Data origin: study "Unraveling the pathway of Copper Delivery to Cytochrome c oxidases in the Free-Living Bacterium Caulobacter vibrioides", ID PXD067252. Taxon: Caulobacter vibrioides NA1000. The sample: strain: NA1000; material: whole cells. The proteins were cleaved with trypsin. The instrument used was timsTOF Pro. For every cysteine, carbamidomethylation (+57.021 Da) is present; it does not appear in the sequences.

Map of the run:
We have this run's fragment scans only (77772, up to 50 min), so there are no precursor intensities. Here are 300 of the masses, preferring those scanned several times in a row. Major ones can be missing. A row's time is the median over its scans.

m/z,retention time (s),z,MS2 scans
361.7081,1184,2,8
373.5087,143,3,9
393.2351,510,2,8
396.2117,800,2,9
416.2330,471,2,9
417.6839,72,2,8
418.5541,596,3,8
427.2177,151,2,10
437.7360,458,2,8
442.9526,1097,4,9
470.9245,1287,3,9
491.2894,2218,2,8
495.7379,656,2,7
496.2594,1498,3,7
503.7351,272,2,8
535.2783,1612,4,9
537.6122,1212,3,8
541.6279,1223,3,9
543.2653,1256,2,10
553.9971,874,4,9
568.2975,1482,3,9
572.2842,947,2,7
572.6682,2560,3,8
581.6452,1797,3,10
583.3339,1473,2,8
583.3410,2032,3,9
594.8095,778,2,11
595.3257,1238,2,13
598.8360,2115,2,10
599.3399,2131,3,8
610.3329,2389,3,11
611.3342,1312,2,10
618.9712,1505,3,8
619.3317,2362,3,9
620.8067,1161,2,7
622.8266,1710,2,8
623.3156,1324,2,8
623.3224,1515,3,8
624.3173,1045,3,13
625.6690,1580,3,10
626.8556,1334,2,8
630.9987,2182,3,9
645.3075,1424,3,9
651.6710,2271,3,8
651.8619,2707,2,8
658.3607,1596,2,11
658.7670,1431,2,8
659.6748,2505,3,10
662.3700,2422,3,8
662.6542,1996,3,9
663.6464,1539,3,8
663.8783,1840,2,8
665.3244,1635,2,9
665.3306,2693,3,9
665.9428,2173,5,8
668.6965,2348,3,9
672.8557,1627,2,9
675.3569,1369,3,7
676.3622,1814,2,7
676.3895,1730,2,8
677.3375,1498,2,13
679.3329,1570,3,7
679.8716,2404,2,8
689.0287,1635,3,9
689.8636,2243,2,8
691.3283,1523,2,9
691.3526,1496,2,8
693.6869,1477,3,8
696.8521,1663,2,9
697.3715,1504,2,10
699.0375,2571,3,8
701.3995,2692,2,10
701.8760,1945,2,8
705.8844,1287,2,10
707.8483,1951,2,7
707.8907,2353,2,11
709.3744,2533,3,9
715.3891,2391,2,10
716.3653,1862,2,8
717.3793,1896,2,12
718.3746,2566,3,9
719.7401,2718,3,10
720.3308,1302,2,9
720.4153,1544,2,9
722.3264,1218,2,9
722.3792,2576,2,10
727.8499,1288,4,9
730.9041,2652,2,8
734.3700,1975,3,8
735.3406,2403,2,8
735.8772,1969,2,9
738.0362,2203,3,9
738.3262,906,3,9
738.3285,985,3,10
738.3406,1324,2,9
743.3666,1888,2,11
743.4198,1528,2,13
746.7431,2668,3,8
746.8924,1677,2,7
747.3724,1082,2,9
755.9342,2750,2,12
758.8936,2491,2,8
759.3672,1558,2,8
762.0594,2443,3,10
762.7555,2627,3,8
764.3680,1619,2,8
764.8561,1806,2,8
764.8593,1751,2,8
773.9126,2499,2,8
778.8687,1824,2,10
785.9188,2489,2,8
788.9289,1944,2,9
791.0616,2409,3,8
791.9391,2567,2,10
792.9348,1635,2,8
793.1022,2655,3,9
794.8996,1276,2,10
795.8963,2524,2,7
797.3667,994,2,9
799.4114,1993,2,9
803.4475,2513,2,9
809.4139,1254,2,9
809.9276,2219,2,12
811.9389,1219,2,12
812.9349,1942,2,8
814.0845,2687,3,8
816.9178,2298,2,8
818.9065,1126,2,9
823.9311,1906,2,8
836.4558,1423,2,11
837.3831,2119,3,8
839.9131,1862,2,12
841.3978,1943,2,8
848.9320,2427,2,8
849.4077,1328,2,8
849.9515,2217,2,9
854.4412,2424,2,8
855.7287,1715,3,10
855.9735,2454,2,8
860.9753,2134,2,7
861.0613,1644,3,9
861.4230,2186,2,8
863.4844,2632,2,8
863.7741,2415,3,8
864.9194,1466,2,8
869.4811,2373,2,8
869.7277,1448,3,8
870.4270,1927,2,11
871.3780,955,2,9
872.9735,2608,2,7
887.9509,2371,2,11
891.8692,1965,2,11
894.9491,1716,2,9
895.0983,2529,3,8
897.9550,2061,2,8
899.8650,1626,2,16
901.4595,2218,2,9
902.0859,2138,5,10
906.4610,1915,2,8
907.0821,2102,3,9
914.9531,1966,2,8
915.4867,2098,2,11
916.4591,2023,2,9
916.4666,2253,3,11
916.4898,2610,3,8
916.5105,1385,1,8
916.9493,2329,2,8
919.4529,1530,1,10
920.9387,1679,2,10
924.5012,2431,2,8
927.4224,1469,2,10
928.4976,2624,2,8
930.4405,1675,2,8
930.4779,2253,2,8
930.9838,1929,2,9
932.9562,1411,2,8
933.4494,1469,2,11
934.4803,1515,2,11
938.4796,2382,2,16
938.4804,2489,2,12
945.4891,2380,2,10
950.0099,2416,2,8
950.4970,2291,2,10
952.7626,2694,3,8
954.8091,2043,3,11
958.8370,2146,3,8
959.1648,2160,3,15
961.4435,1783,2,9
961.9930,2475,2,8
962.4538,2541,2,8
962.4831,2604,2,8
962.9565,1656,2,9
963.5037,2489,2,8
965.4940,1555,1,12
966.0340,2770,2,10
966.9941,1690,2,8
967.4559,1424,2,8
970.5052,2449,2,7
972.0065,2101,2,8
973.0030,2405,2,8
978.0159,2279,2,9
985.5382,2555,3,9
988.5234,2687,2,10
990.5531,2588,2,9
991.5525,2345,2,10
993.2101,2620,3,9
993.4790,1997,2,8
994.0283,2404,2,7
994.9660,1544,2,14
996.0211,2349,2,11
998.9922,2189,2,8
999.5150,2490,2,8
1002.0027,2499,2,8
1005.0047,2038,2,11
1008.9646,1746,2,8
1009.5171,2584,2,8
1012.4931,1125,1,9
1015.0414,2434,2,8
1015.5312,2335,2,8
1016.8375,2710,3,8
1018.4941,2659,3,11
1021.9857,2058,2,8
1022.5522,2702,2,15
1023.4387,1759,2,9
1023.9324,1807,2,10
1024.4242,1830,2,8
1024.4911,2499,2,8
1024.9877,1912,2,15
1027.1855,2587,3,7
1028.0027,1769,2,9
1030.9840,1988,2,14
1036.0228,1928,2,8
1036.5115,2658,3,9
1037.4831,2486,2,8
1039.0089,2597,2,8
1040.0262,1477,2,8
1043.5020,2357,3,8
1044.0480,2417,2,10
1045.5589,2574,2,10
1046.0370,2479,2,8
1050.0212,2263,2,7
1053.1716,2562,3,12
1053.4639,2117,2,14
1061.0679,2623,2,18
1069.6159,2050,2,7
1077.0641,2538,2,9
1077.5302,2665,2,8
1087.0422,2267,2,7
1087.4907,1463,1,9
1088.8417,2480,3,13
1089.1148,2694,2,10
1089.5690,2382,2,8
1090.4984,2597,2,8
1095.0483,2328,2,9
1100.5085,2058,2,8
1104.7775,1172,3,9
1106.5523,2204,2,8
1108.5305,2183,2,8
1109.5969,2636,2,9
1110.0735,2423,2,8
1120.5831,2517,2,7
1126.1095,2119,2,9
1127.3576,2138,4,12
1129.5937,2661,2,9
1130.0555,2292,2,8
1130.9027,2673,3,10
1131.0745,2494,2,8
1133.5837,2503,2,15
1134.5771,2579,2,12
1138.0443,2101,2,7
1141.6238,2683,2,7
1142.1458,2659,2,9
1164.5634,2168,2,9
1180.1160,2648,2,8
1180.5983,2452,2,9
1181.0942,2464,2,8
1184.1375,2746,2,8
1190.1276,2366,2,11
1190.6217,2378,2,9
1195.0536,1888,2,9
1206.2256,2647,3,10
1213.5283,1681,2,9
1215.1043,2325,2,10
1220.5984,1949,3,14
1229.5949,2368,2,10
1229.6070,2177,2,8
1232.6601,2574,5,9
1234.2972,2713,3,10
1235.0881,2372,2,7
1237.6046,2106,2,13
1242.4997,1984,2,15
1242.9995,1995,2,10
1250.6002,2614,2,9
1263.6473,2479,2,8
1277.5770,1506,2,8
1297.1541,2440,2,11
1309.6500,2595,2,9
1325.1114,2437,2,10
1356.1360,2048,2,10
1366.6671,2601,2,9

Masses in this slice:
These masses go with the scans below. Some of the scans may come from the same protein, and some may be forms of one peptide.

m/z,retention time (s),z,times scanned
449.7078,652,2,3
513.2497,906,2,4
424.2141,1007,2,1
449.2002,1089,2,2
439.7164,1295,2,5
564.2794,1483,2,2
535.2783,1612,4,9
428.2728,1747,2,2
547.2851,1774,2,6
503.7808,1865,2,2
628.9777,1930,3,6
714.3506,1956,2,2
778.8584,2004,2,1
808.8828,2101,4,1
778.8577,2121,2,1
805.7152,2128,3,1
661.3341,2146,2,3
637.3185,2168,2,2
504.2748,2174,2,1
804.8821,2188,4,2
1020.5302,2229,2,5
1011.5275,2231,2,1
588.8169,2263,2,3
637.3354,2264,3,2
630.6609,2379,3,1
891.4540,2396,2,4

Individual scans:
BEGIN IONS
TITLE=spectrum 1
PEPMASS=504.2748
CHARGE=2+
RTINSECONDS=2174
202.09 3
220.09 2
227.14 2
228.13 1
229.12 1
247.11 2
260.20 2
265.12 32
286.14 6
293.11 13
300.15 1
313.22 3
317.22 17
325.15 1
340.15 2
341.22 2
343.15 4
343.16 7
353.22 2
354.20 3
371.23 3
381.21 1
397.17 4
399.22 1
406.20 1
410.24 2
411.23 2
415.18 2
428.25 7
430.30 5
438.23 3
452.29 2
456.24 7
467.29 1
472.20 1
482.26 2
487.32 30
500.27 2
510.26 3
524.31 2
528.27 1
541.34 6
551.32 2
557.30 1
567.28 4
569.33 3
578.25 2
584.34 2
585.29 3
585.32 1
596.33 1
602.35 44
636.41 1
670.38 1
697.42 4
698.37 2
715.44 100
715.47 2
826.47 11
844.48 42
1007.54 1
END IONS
What each peak is: {"GLG internal": 228.13, "LD internal": 229.12, "y2": 260.20, "a2": 265.12, "LDG internal": 286.14, "b2": 293.11, "y3": 317.22, "GLGL internal": 341.22, "DGLG internal": 343.16, "LDGL internal": 399.22, "b3": 406.20, "ELDG internal": 415.18, "y4": 430.30, "y5": 487.32, "b5": 578.25, "y6-H2O": 584.34, "y6-NH3": 585.32, "y6": 602.35, "y7-H2O": 697.42, "y7": 715.44, "y8-H2O": 826.47, "y8": 844.48, "precursor": 1007.54}
Interpretation: YELDGLGLK
P(correct): 99%

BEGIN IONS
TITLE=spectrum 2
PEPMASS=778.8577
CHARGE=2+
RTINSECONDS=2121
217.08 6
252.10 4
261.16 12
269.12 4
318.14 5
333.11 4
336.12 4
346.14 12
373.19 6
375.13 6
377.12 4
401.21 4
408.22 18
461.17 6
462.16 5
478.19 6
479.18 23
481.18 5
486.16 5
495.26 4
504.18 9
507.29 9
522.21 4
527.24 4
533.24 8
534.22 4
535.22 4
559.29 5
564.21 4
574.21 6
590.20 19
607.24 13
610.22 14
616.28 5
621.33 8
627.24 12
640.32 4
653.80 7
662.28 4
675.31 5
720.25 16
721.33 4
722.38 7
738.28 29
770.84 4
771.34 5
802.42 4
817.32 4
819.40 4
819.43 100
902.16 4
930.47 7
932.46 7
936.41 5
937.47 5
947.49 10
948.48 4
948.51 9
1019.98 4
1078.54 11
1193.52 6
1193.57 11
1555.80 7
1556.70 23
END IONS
What each peak is: {"SQ[+0.9840] internal": 217.08, "y3": 261.16, "b3-H2O": 346.14, "y8-H2O++": 401.21, "y4": 408.22, "b4-H2O": 461.17, "b4": 479.18, "y5": 507.29, "b5": 610.22, "y6": 621.33, "b6-H2O": 720.25, "y7": 722.38, "b6": 738.28, "y8-NH3": 802.42, "b7-H2O": 817.32, "y8": 819.43, "y9-NH3": 930.47, "y9": 947.49, "y10": 1078.54, "y11": 1193.57, "precursor": 1556.70}
Interpretation: FSQ[+0.9840]DMQPTNVFGGK
P(correct): 95%

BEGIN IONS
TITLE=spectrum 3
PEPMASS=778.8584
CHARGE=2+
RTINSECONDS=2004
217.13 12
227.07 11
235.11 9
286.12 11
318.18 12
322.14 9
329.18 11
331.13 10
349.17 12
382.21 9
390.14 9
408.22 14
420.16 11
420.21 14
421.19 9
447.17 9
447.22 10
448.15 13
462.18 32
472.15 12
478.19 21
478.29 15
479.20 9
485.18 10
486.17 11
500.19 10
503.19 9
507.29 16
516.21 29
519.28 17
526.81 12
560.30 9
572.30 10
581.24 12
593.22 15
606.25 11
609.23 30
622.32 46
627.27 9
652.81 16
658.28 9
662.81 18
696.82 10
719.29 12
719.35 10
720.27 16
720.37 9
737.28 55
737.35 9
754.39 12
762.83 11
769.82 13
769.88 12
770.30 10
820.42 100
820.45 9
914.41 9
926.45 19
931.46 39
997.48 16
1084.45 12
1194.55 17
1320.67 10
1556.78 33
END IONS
What each peak is: {"b2": 235.11, "y4": 408.22, "b4": 478.19, "QDMQ internal": 503.19, "y5": 507.29, "a5": 581.24, "b5": 609.23, "y6": 622.32, "y12-H2O++": 652.81, "y13-NH3++": 696.82, "b6-H2O": 719.29, "b6-NH3": 720.27, "b6": 737.28, "y8": 820.42, "y9-NH3": 931.46, "y11": 1194.55}
Interpretation: FSQDMQPTN[+0.9840]VFGGK
P(correct): 98%

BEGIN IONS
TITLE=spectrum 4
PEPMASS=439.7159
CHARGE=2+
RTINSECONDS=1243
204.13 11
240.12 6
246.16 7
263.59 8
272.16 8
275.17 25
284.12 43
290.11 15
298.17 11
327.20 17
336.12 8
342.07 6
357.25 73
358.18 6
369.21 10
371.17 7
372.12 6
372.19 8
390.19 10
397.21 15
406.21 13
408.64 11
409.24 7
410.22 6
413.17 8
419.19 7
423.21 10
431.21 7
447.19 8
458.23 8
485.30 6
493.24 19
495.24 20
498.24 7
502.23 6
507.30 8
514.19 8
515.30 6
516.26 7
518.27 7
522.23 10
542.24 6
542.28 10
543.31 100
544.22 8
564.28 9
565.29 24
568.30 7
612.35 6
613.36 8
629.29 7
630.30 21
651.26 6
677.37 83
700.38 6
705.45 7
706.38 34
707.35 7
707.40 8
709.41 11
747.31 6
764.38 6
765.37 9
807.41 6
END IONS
What each peak is: {"y5++": 272.16, "GEP internal": 284.12, "b3": 336.12, "y3": 357.25, "GEPI internal": 397.21, "precursor-NH3++": 431.21, "YGEP internal": 447.19, "y5": 543.31, "y6": 706.38}
Interpretation: DGYGEPIK
P(correct): 80%

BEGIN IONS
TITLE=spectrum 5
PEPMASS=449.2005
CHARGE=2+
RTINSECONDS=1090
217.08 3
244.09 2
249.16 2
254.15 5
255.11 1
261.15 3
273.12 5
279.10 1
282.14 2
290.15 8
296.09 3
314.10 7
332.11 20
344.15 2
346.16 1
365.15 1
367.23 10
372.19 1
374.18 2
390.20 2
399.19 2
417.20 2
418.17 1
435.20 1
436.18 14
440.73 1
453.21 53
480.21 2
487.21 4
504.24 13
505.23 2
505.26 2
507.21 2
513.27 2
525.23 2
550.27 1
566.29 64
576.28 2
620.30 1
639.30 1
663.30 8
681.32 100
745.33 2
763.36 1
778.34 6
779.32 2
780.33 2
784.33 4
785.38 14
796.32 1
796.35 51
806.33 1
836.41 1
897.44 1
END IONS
What each peak is: {"b2": 217.08, "y2-NH3": 273.12, "YD internal": 279.10, "y2": 290.15, "b3-H2O": 314.10, "b3": 332.11, "DDL internal": 344.15, "y3-H2O": 435.20, "y3-NH3": 436.18, "y3": 453.21, "y4": 566.29, "y5-H2O": 663.30, "y5": 681.32, "y6-H2O": 778.34, "y6-NH3": 779.32, "y6": 796.35}
Interpretation: TDDLYDR
P(correct): 99%

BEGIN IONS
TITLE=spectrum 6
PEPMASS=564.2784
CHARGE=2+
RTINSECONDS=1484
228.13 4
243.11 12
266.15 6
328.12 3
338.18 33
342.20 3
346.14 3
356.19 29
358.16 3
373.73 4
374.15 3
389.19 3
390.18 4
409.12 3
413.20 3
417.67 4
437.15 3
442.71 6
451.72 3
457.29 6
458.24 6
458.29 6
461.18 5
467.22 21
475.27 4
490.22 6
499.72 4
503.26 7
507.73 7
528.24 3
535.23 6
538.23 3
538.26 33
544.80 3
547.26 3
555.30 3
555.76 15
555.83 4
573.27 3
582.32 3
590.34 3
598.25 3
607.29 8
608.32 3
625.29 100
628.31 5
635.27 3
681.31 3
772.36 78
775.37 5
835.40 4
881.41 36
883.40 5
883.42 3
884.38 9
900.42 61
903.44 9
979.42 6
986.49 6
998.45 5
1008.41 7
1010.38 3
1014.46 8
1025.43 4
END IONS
What each peak is: {"b2": 228.13, "y2": 338.18, "b3": 356.19, "NQF internal": 390.18, "y3": 467.22, "a4": 475.27, "b4": 503.26, "y8++": 507.73, "y4": 538.26, "precursor-NH3++": 555.76, "b5-NH3": 573.27, "y5": 625.29, "y6": 772.36, "y7-NH3": 883.40, "y7": 900.42, "y8": 1014.46}
Interpretation: LNQFSAEYR
P(correct): 99%

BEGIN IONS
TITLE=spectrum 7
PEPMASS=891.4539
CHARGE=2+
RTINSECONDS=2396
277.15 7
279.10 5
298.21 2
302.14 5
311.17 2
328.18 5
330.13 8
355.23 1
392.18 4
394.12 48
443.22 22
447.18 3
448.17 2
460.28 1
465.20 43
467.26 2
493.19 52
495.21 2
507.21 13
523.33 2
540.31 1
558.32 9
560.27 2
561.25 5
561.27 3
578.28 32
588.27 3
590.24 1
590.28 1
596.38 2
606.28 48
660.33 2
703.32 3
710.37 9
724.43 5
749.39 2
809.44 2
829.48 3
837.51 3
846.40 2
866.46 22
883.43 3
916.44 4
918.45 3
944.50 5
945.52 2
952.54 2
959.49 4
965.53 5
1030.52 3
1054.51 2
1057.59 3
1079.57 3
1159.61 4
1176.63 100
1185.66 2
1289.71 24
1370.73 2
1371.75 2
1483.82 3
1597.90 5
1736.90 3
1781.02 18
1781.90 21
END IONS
What each peak is: {"b2": 279.10, "PNV internal": 311.17, "DVL internal": 328.18, "DDV internal": 330.13, "b3": 394.12, "DDVL internal": 443.22, "y4": 460.28, "a4": 465.20, "PNVGV internal": 467.26, "b4": 493.19, "a5": 578.28, "b5-H2O": 588.27, "b5": 606.28, "y6": 710.37, "y7": 809.44, "y8": 866.46, "b8": 916.44, "y9": 965.53, "y10": 1079.57, "y11-NH3": 1159.61, "y11": 1176.63, "y12": 1289.71, "y13-NH3": 1371.75, "precursor": 1781.90}
Interpretation: YDDVLPNVGVSYELAK
P(correct): 99%
Likely co-fragmented peptide: IAIIGGAQLNGTIPVSGAK (2+), giving b3 298.21, y6 558.32, b7 596.38, b8 724.43, y9 829.48, b9 837.51

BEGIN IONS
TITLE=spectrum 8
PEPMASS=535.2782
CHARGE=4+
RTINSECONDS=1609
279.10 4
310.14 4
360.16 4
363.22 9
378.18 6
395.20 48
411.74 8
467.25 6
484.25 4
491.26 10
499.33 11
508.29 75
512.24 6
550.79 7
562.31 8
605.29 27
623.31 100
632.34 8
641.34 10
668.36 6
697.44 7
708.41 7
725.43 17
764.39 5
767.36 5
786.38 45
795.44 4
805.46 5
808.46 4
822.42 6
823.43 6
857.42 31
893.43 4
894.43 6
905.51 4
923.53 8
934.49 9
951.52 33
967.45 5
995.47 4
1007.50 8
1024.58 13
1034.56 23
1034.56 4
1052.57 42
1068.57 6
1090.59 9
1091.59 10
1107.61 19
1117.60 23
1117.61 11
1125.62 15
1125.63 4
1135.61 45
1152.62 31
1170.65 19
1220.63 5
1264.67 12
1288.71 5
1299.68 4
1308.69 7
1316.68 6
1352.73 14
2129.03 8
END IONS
What each peak is: {"YD internal": 279.10, "b6++": 363.22, "y3-NH3": 378.18, "y3": 395.20, "b7++": 411.74, "TRPE internal": 484.25, "y4-NH3": 491.26, "b4": 499.33, "y4": 508.29, "y5": 623.31, "b11-H2O++": 632.34, "b11++": 641.34, "a6": 697.44, "b6": 725.43, "y6": 786.38, "b7-NH3": 805.46, "y7": 857.42, "a8": 923.53, "b8-NH3": 934.49, "b8": 951.52, "a9": 1024.58, "b9-H2O": 1034.56, "b9": 1052.57, "b10-H2O": 1135.61, "b12": 1352.73}
Interpretation: KLTRPEPETTQAYDLGYR
P(correct): 99%

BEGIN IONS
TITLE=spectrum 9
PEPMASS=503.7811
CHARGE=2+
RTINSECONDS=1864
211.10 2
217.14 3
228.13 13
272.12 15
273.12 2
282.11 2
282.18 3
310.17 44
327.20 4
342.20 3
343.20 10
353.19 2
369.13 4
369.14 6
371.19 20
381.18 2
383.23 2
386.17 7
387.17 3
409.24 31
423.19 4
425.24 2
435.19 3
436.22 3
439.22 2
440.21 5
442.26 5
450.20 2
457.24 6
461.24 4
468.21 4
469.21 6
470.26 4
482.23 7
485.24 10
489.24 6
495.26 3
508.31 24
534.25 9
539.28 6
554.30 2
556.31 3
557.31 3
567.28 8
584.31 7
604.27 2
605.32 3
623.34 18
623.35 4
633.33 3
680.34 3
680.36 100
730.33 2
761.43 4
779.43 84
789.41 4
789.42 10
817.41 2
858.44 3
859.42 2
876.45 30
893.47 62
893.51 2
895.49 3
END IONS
What each peak is: {"b2": 228.13, "VGD internal": 272.12, "y2": 310.17, "b3": 327.20, "VGDV internal": 371.19, "NVGD internal": 386.17, "y3": 409.24, "b5-NH3": 482.23, "precursor-NH3++": 495.26, "y4": 508.31, "y5-H2O": 605.32, "y5": 623.34, "y6": 680.36, "y7-H2O": 761.43, "y7": 779.43, "y8-NH3": 876.45, "y8": 893.47}
Interpretation: INVGDVVYK
P(correct): 99%

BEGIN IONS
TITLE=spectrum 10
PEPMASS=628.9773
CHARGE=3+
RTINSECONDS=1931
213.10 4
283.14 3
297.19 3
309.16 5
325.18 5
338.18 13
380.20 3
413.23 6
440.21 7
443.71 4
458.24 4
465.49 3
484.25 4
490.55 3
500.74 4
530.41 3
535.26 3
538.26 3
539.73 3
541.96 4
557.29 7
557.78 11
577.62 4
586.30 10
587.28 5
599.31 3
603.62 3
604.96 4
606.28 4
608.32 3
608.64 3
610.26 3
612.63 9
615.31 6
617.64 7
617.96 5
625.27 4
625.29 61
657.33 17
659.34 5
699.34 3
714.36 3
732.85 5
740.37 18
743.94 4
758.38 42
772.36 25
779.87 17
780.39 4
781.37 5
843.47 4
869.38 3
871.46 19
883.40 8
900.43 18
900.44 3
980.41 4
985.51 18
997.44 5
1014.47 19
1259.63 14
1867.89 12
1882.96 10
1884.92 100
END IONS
Against scan 6, this peptide measures about 757.37 Da heavier. Recurring here: that scan's y2, y4, y5, y6, y7 and y8. Shifted by that mass: that scan's b2 to 985.51 (b9 here).
What each peak is: {"y2": 338.18, "b4": 458.24, "b9-H2O++": 484.25, "y4": 538.26, "b10++": 557.29, "b5": 586.30, "y10-NH3++": 606.28, "y5": 625.29, "b6": 657.33, "y12++": 714.36, "b7-H2O": 740.37, "b7": 758.38, "y6": 772.36, "a8": 843.47, "b8": 871.46, "y7-NH3": 883.40, "y7": 900.43, "b9": 985.51, "y8-NH3": 997.44, "y8": 1014.47, "precursor": 1884.92}
Interpretation: DRVSQATLNQFSAEYR
P(correct): 99%

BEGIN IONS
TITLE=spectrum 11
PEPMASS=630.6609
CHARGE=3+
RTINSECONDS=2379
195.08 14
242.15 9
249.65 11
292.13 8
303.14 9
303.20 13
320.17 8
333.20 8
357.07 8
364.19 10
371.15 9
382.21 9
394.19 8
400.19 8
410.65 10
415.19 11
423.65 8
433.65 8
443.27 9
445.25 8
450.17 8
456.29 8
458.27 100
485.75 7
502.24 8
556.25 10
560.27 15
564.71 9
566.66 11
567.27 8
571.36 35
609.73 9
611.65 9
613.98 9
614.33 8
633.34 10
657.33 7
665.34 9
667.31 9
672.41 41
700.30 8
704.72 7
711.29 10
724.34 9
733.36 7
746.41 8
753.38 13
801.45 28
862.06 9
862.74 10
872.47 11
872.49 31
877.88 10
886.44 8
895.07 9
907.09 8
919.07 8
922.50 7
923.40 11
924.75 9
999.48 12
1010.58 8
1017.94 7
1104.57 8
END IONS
What each peak is: {"b2": 292.13, "y4": 458.27, "y5": 571.36, "y6": 672.41, "y7": 801.45, "y8": 872.49, "y10-H2O": 1104.57}
Interpretation: YQTVYISYAETISVPR
P(correct): 90%

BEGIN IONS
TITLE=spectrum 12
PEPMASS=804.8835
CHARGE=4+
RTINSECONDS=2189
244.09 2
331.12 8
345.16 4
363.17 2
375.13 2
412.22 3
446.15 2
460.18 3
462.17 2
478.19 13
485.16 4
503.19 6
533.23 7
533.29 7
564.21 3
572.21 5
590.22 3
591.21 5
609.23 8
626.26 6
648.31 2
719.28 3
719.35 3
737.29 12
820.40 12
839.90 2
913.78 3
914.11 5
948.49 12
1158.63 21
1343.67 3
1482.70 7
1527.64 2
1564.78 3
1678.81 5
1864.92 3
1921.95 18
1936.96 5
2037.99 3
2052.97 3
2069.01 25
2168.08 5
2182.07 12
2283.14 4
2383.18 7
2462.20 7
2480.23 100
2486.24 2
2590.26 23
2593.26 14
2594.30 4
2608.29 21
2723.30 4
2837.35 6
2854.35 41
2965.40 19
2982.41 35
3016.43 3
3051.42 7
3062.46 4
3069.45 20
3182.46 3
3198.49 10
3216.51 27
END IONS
Compared with scan 3, this peptide measures about 1659.80 Da heavier. Shared peaks include that scan's b4, b5 and b6. Moved by the same mass: scan 3's y8 to 2480.23 (y24 here), y11 to 2854.35 (y27 here).
What each peak is: {"QD internal": 244.09, "b3-H2O": 345.16, "b3": 363.17, "PTNV internal": 412.22, "b4-H2O": 460.18, "SQDM internal": 462.17, "b4": 478.19, "QDMQ internal": 503.19, "y5": 533.29, "b5": 609.23, "y6": 648.31, "b6-H2O": 719.28, "y7": 719.35, "b6": 737.29, "y8": 820.40, "y26+++": 913.78, "y26+++ 13C": 914.11, "y9": 948.49, "y11": 1158.63, "y28-H2O++": 1482.70, "y15": 1564.78, "y18": 1864.92, "y19": 1921.95, "y20": 2069.01, "y21": 2168.08, "y23": 2383.18, "y24-H2O": 2462.20, "y24": 2480.23, "y25-H2O": 2590.26, "y25": 2608.29, "y27-NH3": 2837.35, "y27": 2854.35, "y28-NH3": 2965.40, "y28": 2982.41, "y29-H2O": 3051.42, "y29": 3069.45, "precursor": 3216.51}
Interpretation: FSQDMQPTNVFGGKDGYGEPIKTADGGIMR
P(correct): 99%

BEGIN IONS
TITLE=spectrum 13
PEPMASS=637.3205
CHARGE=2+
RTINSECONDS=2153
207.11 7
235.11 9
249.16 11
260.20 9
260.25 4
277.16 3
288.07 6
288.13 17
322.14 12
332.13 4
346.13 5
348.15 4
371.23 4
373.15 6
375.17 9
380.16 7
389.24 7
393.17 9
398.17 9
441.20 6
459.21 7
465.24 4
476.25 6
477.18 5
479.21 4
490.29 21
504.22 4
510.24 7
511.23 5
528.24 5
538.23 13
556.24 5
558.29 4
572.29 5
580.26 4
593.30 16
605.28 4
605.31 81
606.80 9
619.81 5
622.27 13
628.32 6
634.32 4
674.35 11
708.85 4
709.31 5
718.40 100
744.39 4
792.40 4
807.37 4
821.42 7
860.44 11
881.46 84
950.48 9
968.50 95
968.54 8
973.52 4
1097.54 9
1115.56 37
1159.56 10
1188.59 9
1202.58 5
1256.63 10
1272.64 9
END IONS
What each peak is: {"SF-CO internal": 207.11, "SF internal": 235.11, "y2": 260.20, "b3-H2O": 288.13, "SFS internal": 322.14, "DTE internal": 346.13, "y3-H2O": 371.23, "b4-H2O": 375.17, "FSY-H2O internal": 380.16, "y3": 389.24, "b4": 393.17, "FSY internal": 398.17, "IDTE internal": 459.21, "SYID internal": 479.21, "y4": 490.29, "a5": 528.24, "b5-H2O": 538.23, "b5": 556.24, "y9++": 558.29, "y10-NH3++": 593.30, "y5": 605.31, "precursor-H2O++": 628.32, "y6": 718.40, "y7": 881.46, "y8-H2O": 950.48, "y8": 968.50, "y9-H2O": 1097.54, "y9": 1115.56, "y10": 1202.58}
Interpretation: ASFSYIDTELK
P(correct): 99%

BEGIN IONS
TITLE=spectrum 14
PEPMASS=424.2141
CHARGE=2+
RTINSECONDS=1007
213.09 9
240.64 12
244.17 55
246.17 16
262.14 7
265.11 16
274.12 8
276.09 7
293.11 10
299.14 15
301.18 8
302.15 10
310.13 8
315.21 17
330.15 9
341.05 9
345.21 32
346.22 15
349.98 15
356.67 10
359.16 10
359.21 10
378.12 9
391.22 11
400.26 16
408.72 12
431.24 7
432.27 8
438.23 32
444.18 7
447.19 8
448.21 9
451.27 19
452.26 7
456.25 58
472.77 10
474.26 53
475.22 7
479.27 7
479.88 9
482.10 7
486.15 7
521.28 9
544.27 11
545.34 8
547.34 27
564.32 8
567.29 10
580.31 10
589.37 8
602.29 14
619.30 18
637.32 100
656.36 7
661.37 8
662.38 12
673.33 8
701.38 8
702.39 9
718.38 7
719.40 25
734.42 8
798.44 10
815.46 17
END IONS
What each peak is: none
Interpretation: unidentified

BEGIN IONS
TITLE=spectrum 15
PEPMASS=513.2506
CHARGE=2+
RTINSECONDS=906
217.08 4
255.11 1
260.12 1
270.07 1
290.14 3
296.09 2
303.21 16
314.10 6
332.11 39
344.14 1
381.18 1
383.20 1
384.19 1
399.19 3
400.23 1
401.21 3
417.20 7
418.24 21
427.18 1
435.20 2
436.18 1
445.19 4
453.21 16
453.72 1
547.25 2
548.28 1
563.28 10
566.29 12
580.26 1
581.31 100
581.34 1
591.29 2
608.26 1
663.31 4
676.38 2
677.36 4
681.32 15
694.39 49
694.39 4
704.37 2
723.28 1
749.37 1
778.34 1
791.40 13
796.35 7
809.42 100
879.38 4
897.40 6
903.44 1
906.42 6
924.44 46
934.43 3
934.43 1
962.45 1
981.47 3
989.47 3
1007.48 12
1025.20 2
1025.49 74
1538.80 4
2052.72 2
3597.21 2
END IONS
Against scan 5, this peptide measures about 128.10 Da heavier. Recurring here: that scan's b2 and b3. Moved by the same mass: that scan's y2 to 418.24 (y3 here), y3 to 581.31 (y4 here), y4 to 694.39 (y5 here), y5 to 809.42 (y6 here), y6 to 924.44 (y7 here).
What each peak is: {"b2": 217.08, "y2": 303.21, "b3-H2O": 314.10, "b3": 332.11, "DDL internal": 344.14, "y3-H2O": 400.23, "y3-NH3": 401.21, "a4": 417.20, "y3": 418.24, "b4-H2O": 427.18, "YDR internal": 435.20, "b4": 445.19, "y7-H2O++": 453.72, "LYDR internal": 548.28, "a5": 580.26, "y4": 581.31, "b5": 608.26, "y5-H2O": 676.38, "y5-NH3": 677.36, "y5": 694.39, "b6": 723.28, "y6-H2O": 791.40, "y6": 809.42, "b7": 879.38, "y7-H2O": 906.42, "y7": 924.44, "precursor": 1025.49}
Interpretation: TDDLYDRK
P(correct): 99%

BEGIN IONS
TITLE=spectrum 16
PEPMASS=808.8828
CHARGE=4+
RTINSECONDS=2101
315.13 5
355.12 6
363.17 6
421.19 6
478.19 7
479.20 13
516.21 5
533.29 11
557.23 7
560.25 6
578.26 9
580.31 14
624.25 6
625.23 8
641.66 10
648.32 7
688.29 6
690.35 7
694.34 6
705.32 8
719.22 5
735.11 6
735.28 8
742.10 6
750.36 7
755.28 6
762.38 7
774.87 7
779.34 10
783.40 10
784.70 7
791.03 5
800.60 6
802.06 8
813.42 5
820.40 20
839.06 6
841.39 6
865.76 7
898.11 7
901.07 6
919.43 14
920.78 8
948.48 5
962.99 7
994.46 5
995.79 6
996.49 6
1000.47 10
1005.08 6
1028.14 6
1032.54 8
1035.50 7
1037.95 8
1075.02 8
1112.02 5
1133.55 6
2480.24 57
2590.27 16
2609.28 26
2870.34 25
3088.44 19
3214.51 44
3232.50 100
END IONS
Compared with scan 12, this peptide measures about 16.00 Da heavier. Recurring here: scan 12's b3, b4, y5, y6, y8 and y24. Moved by the same mass: that scan's b5 to 625.23, y27 to 2870.34.
What each peak is: {"b3": 363.17, "b4": 478.19, "y5": 533.29, "b5": 625.23, "y6": 648.32, "y20+++": 690.35, "b6-H2O": 735.28, "y28++++": 750.36, "y8": 820.40, "b19++": 1037.95, "y24": 2480.24, "y25-H2O": 2590.27, "y27": 2870.34, "precursor": 3232.50}
Interpretation: FSQDM[+15.9949]QPTNVFGGKDGYGEPIKTADGGIMR
P(correct): 90%

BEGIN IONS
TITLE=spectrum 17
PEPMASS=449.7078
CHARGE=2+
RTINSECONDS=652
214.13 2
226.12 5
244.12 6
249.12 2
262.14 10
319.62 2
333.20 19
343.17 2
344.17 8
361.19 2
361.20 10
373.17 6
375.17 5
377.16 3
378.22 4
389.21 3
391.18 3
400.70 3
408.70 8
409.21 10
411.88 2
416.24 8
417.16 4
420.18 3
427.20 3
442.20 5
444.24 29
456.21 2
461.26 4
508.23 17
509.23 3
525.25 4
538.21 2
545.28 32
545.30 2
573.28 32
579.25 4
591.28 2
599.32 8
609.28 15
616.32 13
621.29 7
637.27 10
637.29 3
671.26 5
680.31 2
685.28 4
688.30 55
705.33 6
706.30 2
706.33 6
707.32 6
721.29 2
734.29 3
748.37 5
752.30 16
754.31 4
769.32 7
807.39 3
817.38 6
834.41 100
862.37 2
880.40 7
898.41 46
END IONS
What each peak is: {"b2": 214.13, "y2": 262.14, "a3": 333.20, "b3-NH3": 344.17, "b3": 361.20, "y3-H2O": 373.17, "y3": 391.18, "b4-CH4SO": 444.24, "b4": 508.23, "b5-CH4SO": 573.28, "a5": 609.28, "y5-CH4SO": 621.29, "b5": 637.27, "y5": 685.28, "b6-CH4SO": 688.30, "b6-H2O": 734.29, "b6": 752.30, "precursor": 898.41}
Interpretation: GRFM[+15.9949]EDK
P(correct): 99%

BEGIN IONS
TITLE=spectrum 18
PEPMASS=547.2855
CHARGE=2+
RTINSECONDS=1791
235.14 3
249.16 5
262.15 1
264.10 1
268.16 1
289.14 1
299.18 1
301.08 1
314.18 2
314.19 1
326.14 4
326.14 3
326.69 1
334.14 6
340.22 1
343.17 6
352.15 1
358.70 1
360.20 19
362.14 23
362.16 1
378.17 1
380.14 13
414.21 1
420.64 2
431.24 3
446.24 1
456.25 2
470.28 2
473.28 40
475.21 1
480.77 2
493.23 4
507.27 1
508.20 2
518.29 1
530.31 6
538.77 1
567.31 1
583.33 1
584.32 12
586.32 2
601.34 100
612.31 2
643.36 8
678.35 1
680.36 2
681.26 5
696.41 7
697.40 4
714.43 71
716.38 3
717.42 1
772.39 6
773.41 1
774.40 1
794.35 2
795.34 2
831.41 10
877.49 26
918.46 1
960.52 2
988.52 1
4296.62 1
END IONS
What each peak is: {"y3-NH3": 343.17, "a3": 352.15, "y3": 360.20, "b3-H2O": 362.14, "b3": 380.14, "y4-NH3": 456.25, "y4": 473.28, "b4-H2O": 475.21, "y8-H2O++": 480.77, "b4": 493.23, "YLQI internal": 518.29, "precursor-NH3++": 538.77, "y5-NH3": 584.32, "y5": 601.34, "y6-NH3": 697.40, "y6": 714.43, "y7": 877.49, "y8-H2O": 960.52}
Interpretation: DTYLQINAR
P(correct): 99%

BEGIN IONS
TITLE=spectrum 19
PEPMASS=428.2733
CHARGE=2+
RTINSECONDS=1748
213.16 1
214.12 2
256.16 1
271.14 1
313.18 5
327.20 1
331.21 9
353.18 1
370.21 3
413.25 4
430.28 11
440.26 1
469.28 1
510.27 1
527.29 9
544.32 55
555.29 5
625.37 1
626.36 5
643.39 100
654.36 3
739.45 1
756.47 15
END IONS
What each peak is: {"b2": 213.16, "VN internal": 214.12, "NVG internal": 271.14, "LVN internal": 327.20, "y3": 331.21, "VNVG internal": 370.21, "y4-NH3": 413.25, "y4": 430.28, "y5-NH3": 527.29, "y5": 544.32, "y6-NH3": 626.36, "y6": 643.39, "y7-NH3": 739.45, "y7": 756.47}
Interpretation: VLVNVGVR
P(correct): 99%

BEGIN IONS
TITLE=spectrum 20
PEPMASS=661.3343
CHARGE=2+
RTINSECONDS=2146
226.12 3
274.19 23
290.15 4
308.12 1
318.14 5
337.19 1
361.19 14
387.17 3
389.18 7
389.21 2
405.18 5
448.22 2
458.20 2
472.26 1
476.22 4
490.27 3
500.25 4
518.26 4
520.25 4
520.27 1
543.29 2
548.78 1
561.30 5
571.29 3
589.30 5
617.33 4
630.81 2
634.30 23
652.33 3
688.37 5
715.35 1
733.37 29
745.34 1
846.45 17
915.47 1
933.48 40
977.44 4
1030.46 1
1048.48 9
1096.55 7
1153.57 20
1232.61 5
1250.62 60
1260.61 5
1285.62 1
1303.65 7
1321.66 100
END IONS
What each peak is: {"b3": 226.12, "y2": 274.19, "GYS internal": 308.12, "PGY internal": 318.14, "a4": 361.19, "b4": 389.18, "y3": 389.21, "PGYS internal": 405.18, "a5": 448.22, "b5-H2O": 458.20, "b5": 476.22, "PGYSL internal": 518.26, "y4": 520.25, "y9++": 548.78, "a6": 561.30, "b6-H2O": 571.29, "b6": 589.30, "PGYSLV internal": 617.33, "y5": 634.30, "precursor-H2O++": 652.33, "b7": 688.37, "y6": 733.37, "y7": 846.45, "y8-H2O": 915.47, "y8": 933.48, "b10": 1048.48, "y9": 1096.55, "y10": 1153.57, "y11-H2O": 1232.61, "y11": 1250.62, "precursor": 1321.66}
Interpretation: APGYSLVNMDVR
P(correct): 99%

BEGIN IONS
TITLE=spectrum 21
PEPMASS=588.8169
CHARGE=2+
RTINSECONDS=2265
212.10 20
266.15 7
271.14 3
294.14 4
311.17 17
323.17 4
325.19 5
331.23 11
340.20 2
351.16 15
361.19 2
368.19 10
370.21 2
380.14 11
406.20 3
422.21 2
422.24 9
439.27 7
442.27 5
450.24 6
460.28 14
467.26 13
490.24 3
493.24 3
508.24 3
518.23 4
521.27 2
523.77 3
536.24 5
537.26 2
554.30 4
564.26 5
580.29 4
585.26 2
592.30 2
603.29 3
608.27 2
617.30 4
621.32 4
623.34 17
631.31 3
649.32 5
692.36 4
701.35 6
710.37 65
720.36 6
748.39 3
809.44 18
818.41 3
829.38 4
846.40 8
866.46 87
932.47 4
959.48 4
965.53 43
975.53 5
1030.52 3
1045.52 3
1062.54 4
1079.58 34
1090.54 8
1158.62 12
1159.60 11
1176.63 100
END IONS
Relative to scan 7, this peptide measures about 605.27 Da lighter. Recurring here: scan 7's y4, y6, y7, y8, y9 and y10. Moved by the same mass: scan 7's b8 to 311.17 (b3 here).
What each peak is: {"b2": 212.10, "NVG internal": 271.14, "b3-NH3": 294.14, "b3": 311.17, "y3": 331.23, "a4": 340.20, "b4-NH3": 351.16, "b4": 368.19, "NVGV internal": 370.21, "SYE internal": 380.14, "YEL internal": 406.20, "a5": 439.27, "y4-H2O": 442.27, "b5-NH3": 450.24, "y4": 460.28, "b5": 467.26, "b6-NH3": 537.26, "b6": 554.30, "y5": 623.34, "y6-H2O": 692.36, "y6": 710.37, "y7": 809.44, "b8-NH3": 829.38, "b8": 846.40, "y8": 866.46, "b9": 959.48, "y9": 965.53, "b10": 1030.52, "y10-NH3": 1062.54, "y10": 1079.58, "precursor": 1176.63}
Interpretation: PNVGVSYELAK
P(correct): 99%

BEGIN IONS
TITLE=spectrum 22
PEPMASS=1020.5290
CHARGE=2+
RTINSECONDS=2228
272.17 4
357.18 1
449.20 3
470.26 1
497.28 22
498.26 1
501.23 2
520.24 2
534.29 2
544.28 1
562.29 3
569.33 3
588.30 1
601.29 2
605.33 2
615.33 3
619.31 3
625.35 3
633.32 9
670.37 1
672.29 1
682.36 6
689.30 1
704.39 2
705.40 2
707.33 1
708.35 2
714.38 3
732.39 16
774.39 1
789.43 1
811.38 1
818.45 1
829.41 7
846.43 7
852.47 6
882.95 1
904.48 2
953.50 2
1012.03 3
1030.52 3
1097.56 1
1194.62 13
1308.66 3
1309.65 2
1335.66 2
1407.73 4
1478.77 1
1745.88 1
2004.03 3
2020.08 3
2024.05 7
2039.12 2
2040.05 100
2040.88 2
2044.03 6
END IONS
What each peak is: {"y2": 272.17, "b4": 449.20, "y5": 497.28, "a5": 534.29, "b5-H2O": 544.28, "b5": 562.29, "a6": 605.33, "y6": 625.35, "b6": 633.32, "y7": 682.36, "a7": 704.39, "b7-H2O": 714.38, "b7": 732.39, "b8-NH3": 829.41, "b8": 846.43, "y9": 852.47, "y10": 953.50, "precursor-NH3++": 1012.03, "b10": 1030.52, "y12": 1097.56, "y13": 1194.62, "y14": 1308.66, "y15": 1407.73, "y16": 1478.77, "y19-H2O": 1745.88, "precursor": 2040.05}
Interpretation: YLGDLAVNPSGTGLGQPGAPR
P(correct): 99%

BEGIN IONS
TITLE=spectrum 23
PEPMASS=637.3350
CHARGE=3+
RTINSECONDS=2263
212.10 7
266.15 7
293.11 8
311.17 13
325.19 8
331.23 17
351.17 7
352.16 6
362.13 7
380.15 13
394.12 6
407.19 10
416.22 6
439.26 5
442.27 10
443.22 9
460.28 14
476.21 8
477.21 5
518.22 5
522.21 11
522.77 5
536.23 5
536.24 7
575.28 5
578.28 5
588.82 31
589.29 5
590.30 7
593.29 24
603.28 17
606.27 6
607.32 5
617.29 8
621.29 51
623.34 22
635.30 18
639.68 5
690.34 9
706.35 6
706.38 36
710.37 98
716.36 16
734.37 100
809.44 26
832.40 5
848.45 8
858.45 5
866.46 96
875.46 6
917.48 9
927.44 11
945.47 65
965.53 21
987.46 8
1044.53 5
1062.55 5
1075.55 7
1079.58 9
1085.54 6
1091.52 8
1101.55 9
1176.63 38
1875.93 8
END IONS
Relative to scan 7, the neutral mass is about 128.09 Da heavier. Shared peaks include that scan's y4, y6, y7, y8, y9, y10 and y11. Shifted by that mass: that scan's b2 to 407.19 (b3 here), b3 to 522.21 (b4 here), b4 to 621.29 (b5 here), b5 to 734.37 (b6 here), b8 to 1044.53 (b9 here).
What each peak is: {"PN internal": 212.10, "YE internal": 293.11, "PNV internal": 311.17, "LPN internal": 325.19, "y3": 331.23, "SYE-H2O internal": 362.13, "SYE internal": 380.15, "YDD internal": 394.12, "b3": 407.19, "DDVL internal": 443.22, "y4": 460.28, "b4": 522.21, "b9++": 522.77, "y11++": 588.82, "a5": 593.29, "b5-H2O": 603.28, "b5": 621.29, "y5": 623.34, "y6": 710.37, "b6-H2O": 716.36, "b6": 734.37, "y7": 809.44, "y8-H2O": 848.45, "y8": 866.46, "a8": 917.48, "b8": 945.47, "y9": 965.53, "b9": 1044.53, "y10-NH3": 1062.55, "y10": 1079.58, "b10": 1101.55, "y11": 1176.63}
Interpretation: KYDDVLPNVGVSYELAK
P(correct): 99%

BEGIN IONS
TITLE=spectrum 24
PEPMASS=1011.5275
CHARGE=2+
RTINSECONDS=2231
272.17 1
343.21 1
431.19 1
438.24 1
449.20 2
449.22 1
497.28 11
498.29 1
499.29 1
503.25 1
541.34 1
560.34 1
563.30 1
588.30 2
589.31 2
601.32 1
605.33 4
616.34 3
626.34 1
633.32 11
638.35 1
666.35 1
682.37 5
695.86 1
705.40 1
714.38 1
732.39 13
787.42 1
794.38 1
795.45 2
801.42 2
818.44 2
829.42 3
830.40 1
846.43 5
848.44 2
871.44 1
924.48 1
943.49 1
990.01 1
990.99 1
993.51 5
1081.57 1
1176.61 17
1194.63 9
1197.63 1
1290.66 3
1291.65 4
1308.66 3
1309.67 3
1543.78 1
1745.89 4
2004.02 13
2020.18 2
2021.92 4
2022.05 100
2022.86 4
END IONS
Against scan 22, this peptide measures about 18.00 Da lighter. The peaks in common include scan 22's b4, b6, b7, b8, y2, y5 and y7. Moved by the same mass: scan 22's y13 to 1176.61, y14 to 1290.66.
What each peak is: {"y2": 272.17, "y3": 343.21, "b4-H2O": 431.19, "b4": 449.20, "y5": 497.28, "a6": 605.33, "b6": 633.32, "y7": 682.37, "b7-H2O": 714.38, "b7": 732.39, "y17++": 787.42, "y8": 795.45, "a8": 818.44, "b8": 846.43, "b9": 943.49, "y11-NH3": 993.51, "y13": 1176.61, "y14": 1290.66, "y19": 1745.89, "precursor": 2022.05}
Interpretation: YLGDLAVNPS[-18.0106]GTGLGQPGAPR
P(correct): 55%
Also possible: YLGDLAVNPSGT[-18.0106]GLGQPGAPR (30%)
The site of the modification is ambiguous.

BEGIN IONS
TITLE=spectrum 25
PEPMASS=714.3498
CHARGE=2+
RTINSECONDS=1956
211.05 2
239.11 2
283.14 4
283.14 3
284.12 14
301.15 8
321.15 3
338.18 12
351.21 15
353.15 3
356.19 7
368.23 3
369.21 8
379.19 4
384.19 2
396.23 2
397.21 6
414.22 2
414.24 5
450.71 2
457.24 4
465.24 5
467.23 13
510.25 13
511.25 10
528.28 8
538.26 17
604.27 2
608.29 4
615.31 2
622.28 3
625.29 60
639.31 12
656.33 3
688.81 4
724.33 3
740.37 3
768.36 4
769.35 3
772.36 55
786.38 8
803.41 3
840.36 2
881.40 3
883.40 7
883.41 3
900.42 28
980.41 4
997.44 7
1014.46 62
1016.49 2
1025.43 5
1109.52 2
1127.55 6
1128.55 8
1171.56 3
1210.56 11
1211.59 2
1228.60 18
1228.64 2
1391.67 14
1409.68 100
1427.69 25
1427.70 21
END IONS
Compared with scan 6, this peptide measures about 300.14 Da heavier. Shared peaks include that scan's y2, y3, y4, y5, y6, y7 and y8. Moved by the same mass: that scan's b2 to 528.28 (b5 here), b3 to 656.33 (b6 here), b4 to 803.41 (b7 here).
What each peak is: {"b3-NH3": 284.12, "b3": 301.15, "y2-NH3": 321.15, "y2": 338.18, "LNQ internal": 356.19, "b4-NH3": 397.21, "b4": 414.24, "y7++": 450.71, "TLNQ internal": 457.24, "y3": 467.23, "b5-NH3": 511.25, "b5": 528.28, "y4": 538.26, "y5": 625.29, "b6-NH3": 639.31, "b6": 656.33, "y6": 772.36, "b7-NH3": 786.38, "b7": 803.41, "y7-NH3": 883.40, "y7": 900.42, "y8-NH3": 997.44, "y8": 1014.46, "y9": 1127.55, "y10": 1228.60, "precursor": 1427.69}
Interpretation: QATLNQFSAEYR
P(correct): 99%

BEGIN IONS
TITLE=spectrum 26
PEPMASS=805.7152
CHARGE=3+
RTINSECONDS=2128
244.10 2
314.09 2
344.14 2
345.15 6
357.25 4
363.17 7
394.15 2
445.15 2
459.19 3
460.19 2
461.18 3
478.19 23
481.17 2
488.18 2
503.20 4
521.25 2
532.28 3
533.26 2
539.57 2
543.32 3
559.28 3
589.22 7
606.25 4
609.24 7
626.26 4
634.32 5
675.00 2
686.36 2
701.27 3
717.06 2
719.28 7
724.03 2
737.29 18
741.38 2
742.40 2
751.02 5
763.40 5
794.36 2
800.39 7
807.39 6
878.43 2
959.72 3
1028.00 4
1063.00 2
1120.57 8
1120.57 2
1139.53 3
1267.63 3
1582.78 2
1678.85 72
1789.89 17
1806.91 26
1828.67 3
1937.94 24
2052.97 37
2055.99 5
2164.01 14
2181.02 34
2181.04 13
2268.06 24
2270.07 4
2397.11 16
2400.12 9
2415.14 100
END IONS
Relative to scan 12, the neutral mass is about 801.38 Da lighter. Shared peaks include that scan's b3, b4, b5 and b6. Shifted by that mass: scan 12's y11 to 357.25 (y3 here), y15 to 763.40 (y7 here), y19 to 1120.57 (y11 here), y20 to 1267.63 (y12 here), y24 to 1678.85 (y16 here).
What each peak is: {"b3-H2O": 345.15, "y3": 357.25, "b3": 363.17, "b4-H2O": 460.19, "b4": 478.19, "y10++": 532.28, "y5": 543.32, "PTNVF internal": 559.28, "b5": 609.24, "y12++": 634.32, "b6-H2O": 719.28, "b6": 737.29, "y7": 763.40, "y8": 878.43, "y11": 1120.57, "y12": 1267.63, "y16": 1678.85, "y17-NH3": 1789.89, "y17": 1806.91, "y18": 1937.94, "y19": 2052.97, "y20-NH3": 2164.01, "y20": 2181.02, "y21": 2268.06, "precursor": 2415.14}
Interpretation: FSQDMQPTNVFGGKDGYGEPIK
P(correct): 99%

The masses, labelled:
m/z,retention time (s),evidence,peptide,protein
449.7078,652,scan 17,GRFM[+15.9949]EDK,TonB-dependent receptor (A0A0H3C4Q2)
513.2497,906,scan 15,TDDLYDRK,TonB-dependent receptor (A0A0H3C4Q2)
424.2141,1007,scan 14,not assigned,-
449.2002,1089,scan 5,TDDLYDR,TonB-dependent receptor (A0A0H3C4Q2)
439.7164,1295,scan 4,DGYGEPIK (uncertain),"TonB-dependent receptor (A0A0H3C4Q2), if the peptide is right"
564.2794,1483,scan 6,LNQFSAEYR,TonB-dependent receptor (A0A0H3C4Q2)
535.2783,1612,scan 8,KLTRPEPETTQAYDLGYR,TonB-dependent receptor (A0A0H3C4Q2)
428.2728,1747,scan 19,VLVNVGVR,TonB-dependent receptor (A0A0H3C4Q2)
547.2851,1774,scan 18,DTYLQINAR,TonB-dependent receptor (A0A0H3C4Q2)
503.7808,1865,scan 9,INVGDVVYK,TonB-dependent receptor (A0A0H3C4Q2)
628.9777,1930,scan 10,DRVSQATLNQFSAEYR,TonB-dependent receptor (A0A0H3C4Q2)
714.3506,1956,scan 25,QATLNQFSAEYR,TonB-dependent receptor (A0A0H3C4Q2)
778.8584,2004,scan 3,FSQDMQPTN[+0.9840]VFGGK,TonB-dependent receptor (A0A0H3C4Q2)
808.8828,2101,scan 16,FSQDM[+15.9949]QPTNVFGGKDGYGEPIKTADGGIMR,TonB-dependent receptor (A0A0H3C4Q2)
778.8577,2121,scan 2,FSQ[+0.9840]DMQPTNVFGGK,TonB-dependent receptor (A0A0H3C4Q2)
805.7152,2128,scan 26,FSQDMQPTNVFGGKDGYGEPIK,TonB-dependent receptor (A0A0H3C4Q2)
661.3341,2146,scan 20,APGYSLVNMDVR,TonB-dependent receptor (A0A0H3C4Q2)
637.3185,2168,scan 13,ASFSYIDTELK,TonB-dependent receptor (A0A0H3C4Q2)
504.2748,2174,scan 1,YELDGLGLK,TonB-dependent receptor (A0A0H3C4Q2)
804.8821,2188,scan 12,FSQDMQPTNVFGGKDGYGEPIKTADGGIMR,TonB-dependent receptor (A0A0H3C4Q2)
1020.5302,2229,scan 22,YLGDLAVNPSGTGLGQPGAPR,TonB-dependent receptor (A0A0H3C4Q2)
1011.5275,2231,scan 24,YLGDLAVNPS[-18.0106]GTGLGQPGAPR (site uncertain),TonB-dependent receptor (A0A0H3C4Q2)
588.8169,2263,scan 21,PNVGVSYELAK,TonB-dependent receptor (A0A0H3C4Q2)
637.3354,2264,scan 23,KYDDVLPNVGVSYELAK,TonB-dependent receptor (A0A0H3C4Q2)
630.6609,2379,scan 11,YQTVYISYAETISVPR,TonB-dependent receptor (A0A0H3C4Q2)
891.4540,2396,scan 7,YDDVLPNVGVSYELAK,TonB-dependent receptor (A0A0H3C4Q2)

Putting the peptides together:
- Scans 1, 2, 3, 5, 6, 7, 8, 9, 10, 11, 12, 13, 15, 16, 17, 18, 19, 20, 21, 22, 23, 24, 25 and 26: 21 peptides of TonB-dependent receptor (CCNA_00210, A0A0H3C4Q2). These scans cover residues 425-454, 457-487, 548-605, 640-648, 666-676, 737-766 and 773-793 of its 803 residues. Scan 4 may belong here too.